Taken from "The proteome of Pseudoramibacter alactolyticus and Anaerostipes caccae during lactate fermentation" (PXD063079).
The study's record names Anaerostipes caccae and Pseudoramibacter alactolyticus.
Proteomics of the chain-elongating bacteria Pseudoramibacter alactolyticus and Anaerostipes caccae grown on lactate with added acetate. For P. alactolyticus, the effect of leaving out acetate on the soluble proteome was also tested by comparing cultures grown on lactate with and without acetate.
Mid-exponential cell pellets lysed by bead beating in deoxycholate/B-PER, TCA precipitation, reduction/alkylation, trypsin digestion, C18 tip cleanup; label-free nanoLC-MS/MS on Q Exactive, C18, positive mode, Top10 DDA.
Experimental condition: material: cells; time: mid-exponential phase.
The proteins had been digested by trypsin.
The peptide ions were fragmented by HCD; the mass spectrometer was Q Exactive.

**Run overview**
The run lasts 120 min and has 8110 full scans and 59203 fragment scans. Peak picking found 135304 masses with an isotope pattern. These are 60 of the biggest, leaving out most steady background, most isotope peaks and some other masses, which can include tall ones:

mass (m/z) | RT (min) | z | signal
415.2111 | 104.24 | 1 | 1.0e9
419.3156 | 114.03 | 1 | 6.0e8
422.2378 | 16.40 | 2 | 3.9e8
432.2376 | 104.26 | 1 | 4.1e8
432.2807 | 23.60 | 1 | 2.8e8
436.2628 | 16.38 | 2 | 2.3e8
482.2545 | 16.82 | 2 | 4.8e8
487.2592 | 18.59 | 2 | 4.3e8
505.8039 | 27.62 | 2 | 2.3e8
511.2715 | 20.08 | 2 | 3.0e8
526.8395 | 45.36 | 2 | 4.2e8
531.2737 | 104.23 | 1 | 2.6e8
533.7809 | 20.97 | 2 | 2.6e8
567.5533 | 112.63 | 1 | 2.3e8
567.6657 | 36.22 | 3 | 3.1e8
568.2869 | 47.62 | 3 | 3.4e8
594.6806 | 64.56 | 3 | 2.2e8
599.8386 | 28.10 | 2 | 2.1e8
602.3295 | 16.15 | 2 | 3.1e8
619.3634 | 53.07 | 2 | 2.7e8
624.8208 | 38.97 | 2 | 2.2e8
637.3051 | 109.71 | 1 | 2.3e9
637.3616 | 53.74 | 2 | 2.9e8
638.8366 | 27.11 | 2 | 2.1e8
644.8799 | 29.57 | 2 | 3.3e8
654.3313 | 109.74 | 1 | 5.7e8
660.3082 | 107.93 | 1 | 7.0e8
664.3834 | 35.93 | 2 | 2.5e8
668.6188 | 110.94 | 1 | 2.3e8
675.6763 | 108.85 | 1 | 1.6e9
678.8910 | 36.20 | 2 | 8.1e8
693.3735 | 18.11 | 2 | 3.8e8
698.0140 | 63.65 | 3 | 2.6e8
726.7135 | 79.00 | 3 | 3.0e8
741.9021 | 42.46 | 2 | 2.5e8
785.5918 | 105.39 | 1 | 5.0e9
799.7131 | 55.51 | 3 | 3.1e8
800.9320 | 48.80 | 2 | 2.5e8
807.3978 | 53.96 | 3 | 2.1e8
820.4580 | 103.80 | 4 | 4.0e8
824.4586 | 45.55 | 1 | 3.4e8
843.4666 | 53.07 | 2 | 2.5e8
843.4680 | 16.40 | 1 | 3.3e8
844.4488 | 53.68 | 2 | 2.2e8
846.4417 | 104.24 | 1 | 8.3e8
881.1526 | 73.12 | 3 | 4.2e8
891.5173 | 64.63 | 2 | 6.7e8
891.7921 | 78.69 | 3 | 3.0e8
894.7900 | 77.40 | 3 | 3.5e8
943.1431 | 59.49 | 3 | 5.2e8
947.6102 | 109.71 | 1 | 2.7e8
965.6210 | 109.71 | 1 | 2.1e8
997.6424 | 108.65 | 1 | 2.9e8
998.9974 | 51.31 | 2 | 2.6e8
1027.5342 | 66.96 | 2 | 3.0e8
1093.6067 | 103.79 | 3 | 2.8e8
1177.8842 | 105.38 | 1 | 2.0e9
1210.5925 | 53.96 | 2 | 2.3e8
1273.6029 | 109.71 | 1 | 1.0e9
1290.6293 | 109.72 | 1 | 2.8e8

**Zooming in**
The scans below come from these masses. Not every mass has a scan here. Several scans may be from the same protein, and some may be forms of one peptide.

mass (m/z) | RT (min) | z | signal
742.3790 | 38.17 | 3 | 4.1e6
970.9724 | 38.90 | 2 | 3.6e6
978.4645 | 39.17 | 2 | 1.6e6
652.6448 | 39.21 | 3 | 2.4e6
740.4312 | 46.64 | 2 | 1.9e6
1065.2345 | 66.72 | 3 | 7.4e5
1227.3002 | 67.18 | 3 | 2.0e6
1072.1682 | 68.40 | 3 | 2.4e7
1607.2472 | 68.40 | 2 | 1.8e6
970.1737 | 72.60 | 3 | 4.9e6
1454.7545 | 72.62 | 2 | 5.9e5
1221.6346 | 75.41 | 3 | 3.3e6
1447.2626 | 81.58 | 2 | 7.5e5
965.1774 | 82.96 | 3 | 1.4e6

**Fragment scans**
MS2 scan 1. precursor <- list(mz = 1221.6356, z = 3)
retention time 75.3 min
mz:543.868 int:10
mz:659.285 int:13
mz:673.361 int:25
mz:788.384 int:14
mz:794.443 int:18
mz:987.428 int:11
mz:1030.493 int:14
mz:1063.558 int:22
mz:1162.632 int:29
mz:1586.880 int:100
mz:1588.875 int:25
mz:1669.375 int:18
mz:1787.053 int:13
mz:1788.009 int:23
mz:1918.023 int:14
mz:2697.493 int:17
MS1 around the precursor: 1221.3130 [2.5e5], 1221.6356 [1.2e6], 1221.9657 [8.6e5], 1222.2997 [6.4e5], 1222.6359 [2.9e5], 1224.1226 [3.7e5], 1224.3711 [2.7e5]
Assignment: INVDEESELAQQFQIMSIPTLLVFKDGEIAQR via the M+1 peak (prob. 55%); alternatively other (prob. 45%)
Peak identities: 673.361 -> y6, 788.384 -> y7, 1063.558 -> y9, 1162.632 -> y10, 1586.880 -> y14, 1918.023 -> y17

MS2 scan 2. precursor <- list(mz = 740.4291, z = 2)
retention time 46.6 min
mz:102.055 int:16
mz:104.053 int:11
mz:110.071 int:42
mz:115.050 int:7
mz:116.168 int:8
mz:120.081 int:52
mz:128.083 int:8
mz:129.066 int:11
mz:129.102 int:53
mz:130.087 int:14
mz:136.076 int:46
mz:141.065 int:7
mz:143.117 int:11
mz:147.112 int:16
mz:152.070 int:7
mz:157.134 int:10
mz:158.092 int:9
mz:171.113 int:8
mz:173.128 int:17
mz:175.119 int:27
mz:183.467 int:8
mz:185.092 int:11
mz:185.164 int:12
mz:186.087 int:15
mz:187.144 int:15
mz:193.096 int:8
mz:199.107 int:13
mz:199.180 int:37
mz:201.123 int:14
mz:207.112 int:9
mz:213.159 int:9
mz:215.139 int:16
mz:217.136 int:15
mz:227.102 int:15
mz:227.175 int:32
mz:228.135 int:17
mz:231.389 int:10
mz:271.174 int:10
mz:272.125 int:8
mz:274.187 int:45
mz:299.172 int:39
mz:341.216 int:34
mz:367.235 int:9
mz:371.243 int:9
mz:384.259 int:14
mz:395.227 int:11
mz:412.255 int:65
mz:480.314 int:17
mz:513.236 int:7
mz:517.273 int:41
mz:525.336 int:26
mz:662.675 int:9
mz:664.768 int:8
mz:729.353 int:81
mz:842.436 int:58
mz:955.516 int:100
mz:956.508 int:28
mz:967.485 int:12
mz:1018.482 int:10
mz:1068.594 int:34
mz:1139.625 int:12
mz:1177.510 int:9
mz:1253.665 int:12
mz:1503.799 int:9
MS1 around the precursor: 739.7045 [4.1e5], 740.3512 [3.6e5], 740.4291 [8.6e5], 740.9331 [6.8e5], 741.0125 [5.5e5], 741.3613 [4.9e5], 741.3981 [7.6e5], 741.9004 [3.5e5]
Assignment: LLNAIILPDAGDVR (prob. 99%)
Peak identities: 129.066 -> internal AG, 158.092 -> y1-NH3, 175.119 -> y1, 186.087 -> internal NA, 199.180 -> a2, 227.175 -> b2, 228.135 -> internal LN, 272.125 -> internal GDV, 274.187 -> y2, 299.172 -> internal LNA, 341.216 -> b3, 384.259 -> a4, 395.227 -> b4-NH3, 412.255 -> b4, 517.273 -> y5, 525.336 -> b5, 729.353 -> y7, 842.436 -> y8, 955.516 -> y9, 1068.594 -> y10, 1139.625 -> y11, 1253.665 -> y12

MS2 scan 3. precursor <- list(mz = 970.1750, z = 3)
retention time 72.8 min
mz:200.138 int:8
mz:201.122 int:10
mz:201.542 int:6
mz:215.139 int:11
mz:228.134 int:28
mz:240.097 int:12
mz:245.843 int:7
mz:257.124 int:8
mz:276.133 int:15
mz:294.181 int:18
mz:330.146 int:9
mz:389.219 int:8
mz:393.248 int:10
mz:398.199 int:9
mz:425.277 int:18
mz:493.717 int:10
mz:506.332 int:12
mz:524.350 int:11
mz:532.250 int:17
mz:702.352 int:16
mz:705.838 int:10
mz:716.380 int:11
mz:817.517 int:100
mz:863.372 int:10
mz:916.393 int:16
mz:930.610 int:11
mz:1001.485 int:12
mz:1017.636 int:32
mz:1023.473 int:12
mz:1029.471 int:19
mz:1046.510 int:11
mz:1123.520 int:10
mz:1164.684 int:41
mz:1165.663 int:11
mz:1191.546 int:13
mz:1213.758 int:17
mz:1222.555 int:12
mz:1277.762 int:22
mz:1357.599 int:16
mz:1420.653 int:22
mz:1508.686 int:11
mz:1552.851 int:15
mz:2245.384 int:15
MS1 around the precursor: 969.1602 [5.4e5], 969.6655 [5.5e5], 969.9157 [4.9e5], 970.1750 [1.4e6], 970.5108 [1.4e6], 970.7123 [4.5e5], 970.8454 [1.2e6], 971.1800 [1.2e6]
Assignment: INVDEESELAQQFQIM(+15.99)SIPTLLVFK (prob. 99%)
Peak identities: 200.138 -> a2, 201.122 -> internal SI, 215.139 -> internal TL, 228.134 -> b2, 257.124 -> internal QQ, 276.133 -> internal QF, 294.181 -> y2, 389.219 -> internal FQI, 393.248 -> y3, 425.277 -> internal IPTL, 506.332 -> y4, 532.250 -> internal QQFQ, 817.517 -> y7, 916.393 -> b8, 930.610 -> y8, 1017.636 -> y9, 1029.471 -> b9, 1164.684 -> y10, 1213.758 -> y11-CH4SO, 1277.762 -> y11

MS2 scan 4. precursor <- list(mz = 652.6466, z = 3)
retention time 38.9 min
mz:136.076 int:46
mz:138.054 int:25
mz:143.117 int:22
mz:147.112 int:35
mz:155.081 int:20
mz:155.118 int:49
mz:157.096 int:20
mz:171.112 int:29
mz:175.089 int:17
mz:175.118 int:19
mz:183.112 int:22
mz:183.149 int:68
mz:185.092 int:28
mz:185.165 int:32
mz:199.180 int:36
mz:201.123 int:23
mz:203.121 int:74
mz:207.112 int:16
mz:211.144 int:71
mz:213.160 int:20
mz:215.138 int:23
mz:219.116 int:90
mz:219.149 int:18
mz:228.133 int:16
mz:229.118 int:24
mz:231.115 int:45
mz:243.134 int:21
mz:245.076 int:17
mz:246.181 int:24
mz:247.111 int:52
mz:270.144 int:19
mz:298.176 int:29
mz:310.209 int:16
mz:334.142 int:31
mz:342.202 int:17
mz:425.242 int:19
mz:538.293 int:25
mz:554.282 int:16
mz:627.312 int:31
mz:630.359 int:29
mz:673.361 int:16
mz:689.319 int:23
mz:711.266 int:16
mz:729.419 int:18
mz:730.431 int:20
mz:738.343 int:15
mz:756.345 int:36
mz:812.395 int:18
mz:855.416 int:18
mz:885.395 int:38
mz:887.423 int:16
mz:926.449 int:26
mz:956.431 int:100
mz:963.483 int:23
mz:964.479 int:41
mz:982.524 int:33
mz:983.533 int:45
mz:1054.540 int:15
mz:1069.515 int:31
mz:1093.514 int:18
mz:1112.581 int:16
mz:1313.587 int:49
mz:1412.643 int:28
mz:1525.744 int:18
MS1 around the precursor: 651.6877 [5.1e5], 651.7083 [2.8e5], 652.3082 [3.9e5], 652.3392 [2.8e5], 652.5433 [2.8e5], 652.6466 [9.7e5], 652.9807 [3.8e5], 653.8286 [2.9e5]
Assignment: M(+15.99)VSPLVDEIAEEHDEVK (prob. 99%)
Peak identities: 147.112 -> y1, 183.112 -> b2-CH4SO, 219.116 -> a2, 246.181 -> y2, 247.111 -> b2, 270.144 -> b3-CH4SO, 298.176 -> internal SPL, 334.142 -> b3, 425.242 -> internal PLVD, 554.282 -> internal PLVDE, 627.312 -> y5, 738.343 -> y6-H2O, 756.345 -> y6, 855.416 -> y15 2+, 885.395 -> y7, 887.423 -> b8, 956.431 -> y8, 1069.515 -> y9, 1313.587 -> y11, 1412.643 -> y12, 1525.744 -> y13

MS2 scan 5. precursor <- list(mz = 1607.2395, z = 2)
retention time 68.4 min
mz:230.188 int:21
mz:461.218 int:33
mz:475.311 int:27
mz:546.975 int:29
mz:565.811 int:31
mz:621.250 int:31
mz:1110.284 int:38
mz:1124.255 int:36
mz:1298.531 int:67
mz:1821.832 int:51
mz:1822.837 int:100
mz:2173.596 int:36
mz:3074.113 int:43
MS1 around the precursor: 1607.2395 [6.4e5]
Assignment: DN(+0.98)FESEVLQSNKPVLVDFWASWC(+57.02)GPC(+57.02)K (prob. 25%); alternatively DNFESEVLQSN(+0.98)KPVLVDFWASWC(+57.02)GPC(+57.02)K (prob. 20%); alternatively DNFESEVLQSNKPVLVDFWASWC(+57.02)GPC(+57.02)K via the M+1 peak (prob. 10%); alternatively DNFESEVLQ(+0.98)SNKPVLVDFWASWC(+57.02)GPC(+57.02)K (prob. 5%); alternatively other (prob. 40%)
Peak identities (best match): 461.218 -> y4, 621.250 -> y5, 1298.531 -> y10, 1821.832 -> y15, 1822.837 -> y15 iso1

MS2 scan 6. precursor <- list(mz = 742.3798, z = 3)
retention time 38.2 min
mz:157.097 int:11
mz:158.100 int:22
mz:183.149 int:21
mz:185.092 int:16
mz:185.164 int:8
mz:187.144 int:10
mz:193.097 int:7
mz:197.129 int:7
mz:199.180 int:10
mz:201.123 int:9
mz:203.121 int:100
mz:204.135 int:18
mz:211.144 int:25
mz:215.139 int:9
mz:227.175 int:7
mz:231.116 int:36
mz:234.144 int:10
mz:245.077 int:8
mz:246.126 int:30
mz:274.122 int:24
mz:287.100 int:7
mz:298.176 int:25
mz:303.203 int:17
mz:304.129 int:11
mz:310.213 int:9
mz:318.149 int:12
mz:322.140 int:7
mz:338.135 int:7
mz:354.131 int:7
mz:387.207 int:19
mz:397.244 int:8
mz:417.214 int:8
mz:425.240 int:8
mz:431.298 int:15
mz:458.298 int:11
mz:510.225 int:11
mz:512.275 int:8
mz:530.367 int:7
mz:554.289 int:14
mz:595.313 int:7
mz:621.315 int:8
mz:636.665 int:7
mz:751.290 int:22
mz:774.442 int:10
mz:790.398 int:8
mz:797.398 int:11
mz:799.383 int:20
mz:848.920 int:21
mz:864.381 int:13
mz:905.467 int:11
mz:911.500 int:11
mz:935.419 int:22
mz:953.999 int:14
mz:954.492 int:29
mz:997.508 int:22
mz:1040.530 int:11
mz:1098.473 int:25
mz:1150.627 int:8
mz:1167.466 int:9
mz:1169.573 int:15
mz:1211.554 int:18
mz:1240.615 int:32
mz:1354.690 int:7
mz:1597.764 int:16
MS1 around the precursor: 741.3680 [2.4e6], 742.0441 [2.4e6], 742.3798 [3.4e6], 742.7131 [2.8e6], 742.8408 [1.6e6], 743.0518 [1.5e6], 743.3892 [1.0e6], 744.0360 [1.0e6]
Assignment: MVSPLVDEIAEEHDEVKVGK via the M+1 peak (prob. 99%)
Peak identities: 157.097 -> internal VG, 183.149 -> internal PL-CO, 185.092 -> internal SP, 203.121 -> a2, 204.135 -> y2, 211.144 -> internal PL, 231.116 -> b2, 245.077 -> internal DE, 298.176 -> internal SPL, 303.203 -> y3, 310.213 -> internal PLV, 318.149 -> b3, 397.244 -> internal VSPL, 425.240 -> internal PLVD, 431.298 -> y4, 530.367 -> y5, 774.442 -> y7, 799.383 -> y14 2+, 848.920 -> y15 2+, 905.467 -> y16 2+, 911.500 -> y8, 953.999 -> y17 2+, 954.492 -> y17 2+ iso1, 997.508 -> y18 2+, 1040.530 -> y9, 1169.573 -> y10, 1240.615 -> y11, 1597.764 -> y14

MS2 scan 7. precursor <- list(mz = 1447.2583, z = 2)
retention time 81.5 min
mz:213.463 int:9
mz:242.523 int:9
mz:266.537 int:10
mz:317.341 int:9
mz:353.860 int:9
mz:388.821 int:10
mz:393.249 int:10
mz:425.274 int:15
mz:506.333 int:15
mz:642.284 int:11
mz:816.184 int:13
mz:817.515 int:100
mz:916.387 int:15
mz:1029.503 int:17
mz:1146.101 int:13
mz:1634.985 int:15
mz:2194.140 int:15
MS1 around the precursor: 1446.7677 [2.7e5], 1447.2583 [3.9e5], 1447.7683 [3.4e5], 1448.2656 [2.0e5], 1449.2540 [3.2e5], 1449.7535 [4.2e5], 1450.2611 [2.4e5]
Assignment: INVDEESELAQQFQIMSIPTLLVFK via the M+1 peak (prob. 55%); alternatively other (prob. 45%)
Peak identities: 393.249 -> y3, 425.274 -> internal IPTL, 506.333 -> y4, 817.515 -> y7, 916.387 -> b8

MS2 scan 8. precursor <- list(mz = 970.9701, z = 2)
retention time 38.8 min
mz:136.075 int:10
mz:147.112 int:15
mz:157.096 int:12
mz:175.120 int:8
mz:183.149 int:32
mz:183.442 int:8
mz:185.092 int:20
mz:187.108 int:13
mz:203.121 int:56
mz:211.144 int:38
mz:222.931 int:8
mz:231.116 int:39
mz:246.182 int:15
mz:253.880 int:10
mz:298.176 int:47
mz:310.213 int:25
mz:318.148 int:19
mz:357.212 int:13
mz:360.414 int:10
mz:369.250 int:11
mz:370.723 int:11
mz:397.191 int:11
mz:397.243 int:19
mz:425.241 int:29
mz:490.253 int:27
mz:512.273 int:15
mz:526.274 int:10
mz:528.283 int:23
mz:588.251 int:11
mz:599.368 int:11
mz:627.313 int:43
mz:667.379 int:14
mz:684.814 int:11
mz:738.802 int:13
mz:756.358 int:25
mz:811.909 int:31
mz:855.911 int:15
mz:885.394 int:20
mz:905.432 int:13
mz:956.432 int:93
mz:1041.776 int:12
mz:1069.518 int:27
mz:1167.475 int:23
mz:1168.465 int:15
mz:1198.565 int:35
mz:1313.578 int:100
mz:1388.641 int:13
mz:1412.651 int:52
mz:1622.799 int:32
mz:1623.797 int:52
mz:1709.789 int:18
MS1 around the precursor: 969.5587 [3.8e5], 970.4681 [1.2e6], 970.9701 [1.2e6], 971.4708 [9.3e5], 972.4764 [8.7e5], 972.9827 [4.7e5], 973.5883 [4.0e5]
Assignment: MVSPLVDEIAEEHDEVK via the M+1 peak (prob. 99%)
Peak identities: 147.112 -> y1, 157.096 -> internal SP-CO, 183.149 -> internal PL-CO, 185.092 -> internal SP, 187.108 -> internal VS, 203.121 -> a2, 211.144 -> internal PL, 231.116 -> b2, 246.182 -> y2, 298.176 -> internal SPL, 310.213 -> internal PLV, 318.148 -> b3, 357.212 -> y3-H2O, 397.191 -> b4-H2O, 397.243 -> internal VSPL, 425.241 -> internal PLVD, 490.253 -> y4, 528.283 -> b5, 627.313 -> y5, 756.358 -> y6, 811.909 -> y14 2+, 885.394 -> y7, 956.432 -> y8, 1069.518 -> y9, 1198.565 -> y10, 1313.578 -> y11, 1412.651 -> y12, 1622.799 -> y14, 1623.797 -> y14 iso1, 1709.789 -> y15

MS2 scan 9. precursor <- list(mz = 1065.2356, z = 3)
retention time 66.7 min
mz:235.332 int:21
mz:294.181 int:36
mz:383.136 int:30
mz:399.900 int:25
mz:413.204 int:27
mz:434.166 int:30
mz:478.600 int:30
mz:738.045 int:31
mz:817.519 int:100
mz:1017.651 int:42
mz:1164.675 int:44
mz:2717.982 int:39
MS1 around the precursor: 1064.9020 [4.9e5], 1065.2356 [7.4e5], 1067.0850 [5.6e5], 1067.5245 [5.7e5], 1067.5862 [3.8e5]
Assignment: VGKINVDEESELAQQFQIM(+15.99)SIPTLLVFK via the M+1 peak (prob. 55%); alternatively other (prob. 45%)
Peak identities: 294.181 -> y2, 817.519 -> y7, 1017.651 -> y9, 1164.675 -> y10

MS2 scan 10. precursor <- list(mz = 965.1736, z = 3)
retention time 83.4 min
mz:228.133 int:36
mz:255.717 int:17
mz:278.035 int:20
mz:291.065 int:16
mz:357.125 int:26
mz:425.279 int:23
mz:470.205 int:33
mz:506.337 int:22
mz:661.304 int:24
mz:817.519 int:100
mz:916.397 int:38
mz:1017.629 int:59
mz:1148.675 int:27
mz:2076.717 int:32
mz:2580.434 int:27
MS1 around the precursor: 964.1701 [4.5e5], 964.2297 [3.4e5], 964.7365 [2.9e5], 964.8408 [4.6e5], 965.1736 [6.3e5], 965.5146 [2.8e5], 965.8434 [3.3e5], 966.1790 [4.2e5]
Assignment: INVDEESELAQQFQIMSIPTLLVFK via the M+1 peak (prob. 80%); alternatively other (prob. 20%)
Peak identities: 228.133 -> b2, 425.279 -> internal IPTL, 506.337 -> y4, 817.519 -> y7, 916.397 -> b8, 1017.629 -> y9, 1148.675 -> y10

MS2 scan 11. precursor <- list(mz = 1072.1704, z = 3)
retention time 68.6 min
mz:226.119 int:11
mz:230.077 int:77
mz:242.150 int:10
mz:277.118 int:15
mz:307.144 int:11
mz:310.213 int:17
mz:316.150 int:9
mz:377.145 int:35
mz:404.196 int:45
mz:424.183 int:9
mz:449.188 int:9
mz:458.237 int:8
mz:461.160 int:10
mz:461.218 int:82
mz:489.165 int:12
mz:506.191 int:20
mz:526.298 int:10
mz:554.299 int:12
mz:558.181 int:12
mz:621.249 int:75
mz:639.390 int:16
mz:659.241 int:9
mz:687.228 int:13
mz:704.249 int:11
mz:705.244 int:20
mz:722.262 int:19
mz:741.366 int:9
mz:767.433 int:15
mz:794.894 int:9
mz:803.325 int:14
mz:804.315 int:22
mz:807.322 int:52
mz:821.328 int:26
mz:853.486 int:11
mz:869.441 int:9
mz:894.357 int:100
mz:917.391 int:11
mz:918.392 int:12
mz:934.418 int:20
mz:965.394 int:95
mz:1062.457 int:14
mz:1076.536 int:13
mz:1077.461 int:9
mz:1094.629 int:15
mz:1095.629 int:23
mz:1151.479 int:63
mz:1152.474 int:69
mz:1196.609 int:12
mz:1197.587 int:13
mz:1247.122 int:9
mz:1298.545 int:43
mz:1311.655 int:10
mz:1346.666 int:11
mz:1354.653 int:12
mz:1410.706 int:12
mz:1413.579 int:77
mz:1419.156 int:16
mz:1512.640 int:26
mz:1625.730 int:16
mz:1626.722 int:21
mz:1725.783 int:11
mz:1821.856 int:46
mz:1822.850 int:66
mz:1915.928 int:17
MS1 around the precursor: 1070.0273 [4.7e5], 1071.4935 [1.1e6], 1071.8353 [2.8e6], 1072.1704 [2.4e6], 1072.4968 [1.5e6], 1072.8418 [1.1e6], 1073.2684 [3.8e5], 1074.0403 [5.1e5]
Assignment: DNFESEVLQSNKPVLVDFWASWC(+57.02)GPC(+57.02)K via the M+2 peak (prob. 50%); alternatively DNFESEVLQSN(+0.98)KPVLVDFWASWC(+57.02)GPC(+57.02)K via the M+1 peak (prob. 45%); alternatively DNFESEVLQ(+0.98)SNKPVLVDFWASWC(+57.02)GPC(+57.02)K via the M+1 peak (prob. 5%)
Peak identities (best match): 230.077 -> b2, 242.150 -> internal LQ, 277.118 -> internal FE, 307.144 -> y2, 310.213 -> internal PVL, 316.150 -> internal SEV, 377.145 -> b3, 404.196 -> y3, 458.237 -> internal QSNK, 461.218 -> y4, 489.165 -> b4-NH3, 506.191 -> b4, 621.249 -> y5, 704.249 -> b6-H2O, 705.244 -> b6-NH3, 722.262 -> b6, 803.325 -> b7-H2O, 804.315 -> b7-NH3, 807.322 -> y6, 821.328 -> b7, 894.357 -> y7, 917.391 -> b8-NH3, 918.392 -> b8-NH3 iso1, 934.418 -> b8, 965.394 -> y8, 1151.479 -> y9, 1152.474 -> y9 iso1, 1298.545 -> y10, 1413.579 -> y11, 1512.640 -> y12, 1625.730 -> y13, 1626.722 -> y13 iso1, 1821.856 -> y15, 1822.850 -> y15 iso1

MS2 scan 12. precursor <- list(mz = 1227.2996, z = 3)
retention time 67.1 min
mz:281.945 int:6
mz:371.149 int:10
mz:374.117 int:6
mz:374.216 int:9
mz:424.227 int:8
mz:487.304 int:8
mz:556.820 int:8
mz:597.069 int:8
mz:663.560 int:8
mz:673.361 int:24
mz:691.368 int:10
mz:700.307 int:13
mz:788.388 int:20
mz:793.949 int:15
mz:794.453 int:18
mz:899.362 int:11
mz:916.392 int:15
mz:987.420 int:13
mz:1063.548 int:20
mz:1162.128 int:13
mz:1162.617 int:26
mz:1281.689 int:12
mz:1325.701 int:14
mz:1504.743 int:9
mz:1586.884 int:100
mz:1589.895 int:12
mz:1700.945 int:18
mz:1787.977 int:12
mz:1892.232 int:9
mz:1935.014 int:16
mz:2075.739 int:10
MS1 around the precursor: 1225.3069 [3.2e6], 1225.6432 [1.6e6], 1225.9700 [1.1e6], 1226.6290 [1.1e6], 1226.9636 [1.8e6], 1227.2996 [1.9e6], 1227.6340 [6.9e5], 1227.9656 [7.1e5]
Assignment: INVDEESELAQQFQIM(+15.99)SIPTLLVFKDGEIAQR via the M+2 peak (prob. 60%); alternatively INVDEESELAQQFQ(+0.98)IM(+15.99)SIPTLLVFKDGEIAQR via the M+1 peak (prob. 15%); alternatively INVDEESELAQQ(+0.98)FQIM(+15.99)SIPTLLVFKDGEIAQR via the M+1 peak (prob. 5%); alternatively INVDEESELAQ(+0.98)QFQIM(+15.99)SIPTLLVFKDGEIAQR via the M+1 peak (prob. 5%)
Peak identities (best match): 374.117 -> internal DEE, 374.216 -> y3, 424.227 -> b4-H2O, 487.304 -> y4, 673.361 -> y6, 700.307 -> b6, 788.388 -> y7, 793.949 -> y14 2+, 794.453 -> y14 2+ iso1, 899.362 -> b8-NH3, 916.392 -> b8, 1063.548 -> y9, 1162.617 -> y10, 1586.884 -> y14

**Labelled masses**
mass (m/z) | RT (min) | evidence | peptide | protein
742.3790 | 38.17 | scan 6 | MVSPLVDEIAEEHDEVKVGK via the M+1 peak | trxA
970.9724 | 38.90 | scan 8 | MVSPLVDEIAEEHDEVK via the M+1 peak | trxA
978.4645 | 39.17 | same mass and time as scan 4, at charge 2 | M(+15.99)VSPLVDEIAEEHDEVK | trxA
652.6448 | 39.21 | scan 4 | M(+15.99)VSPLVDEIAEEHDEVK | trxA
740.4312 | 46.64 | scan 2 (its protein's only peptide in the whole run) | LLNAIILPDAGDVR | ABC transporter, ATP-binding protein (E6MHJ5) (rests on one peptide)
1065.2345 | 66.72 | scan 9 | VGKINVDEESELAQQFQIM(+15.99)SIPTLLVFK via the M+1 peak (uncertain) | trxA, if the peptide is right
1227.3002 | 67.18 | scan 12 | INVDEESELAQQFQIM(+15.99)SIPTLLVFKDGEIAQR via the M+2 peak (uncertain) | trxA
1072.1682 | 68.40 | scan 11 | DNFESEVLQSNKPVLVDFWASWC(+57.02)GPC(+57.02)K via the M+2 peak (uncertain) | trxA
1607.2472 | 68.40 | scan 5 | DN(+0.98)FESEVLQSNKPVLVDFWASWC(+57.02)GPC(+57.02)K (only a guess) | trxA, if the peptide is right
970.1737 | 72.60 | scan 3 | INVDEESELAQQFQIM(+15.99)SIPTLLVFK | trxA
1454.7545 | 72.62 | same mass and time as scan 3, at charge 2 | INVDEESELAQQFQIM(+15.99)SIPTLLVFK | trxA
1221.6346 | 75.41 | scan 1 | INVDEESELAQQFQIMSIPTLLVFKDGEIAQR via the M+1 peak (uncertain) | trxA, if the peptide is right
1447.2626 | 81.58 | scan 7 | INVDEESELAQQFQIMSIPTLLVFK via the M+1 peak (uncertain) | trxA, if the peptide is right
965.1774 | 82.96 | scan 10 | INVDEESELAQQFQIMSIPTLLVFK via the M+1 peak (uncertain) | trxA, if the peptide is right

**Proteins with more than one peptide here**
- Scans 3, 4, 6, 8, 11 and 12: 5 peptides of Thioredoxin (trxA, E6MII7). These scans cover residues 9-87 of its 102 residues. Scans 1, 5, 7, 9 and 10 may belong here too.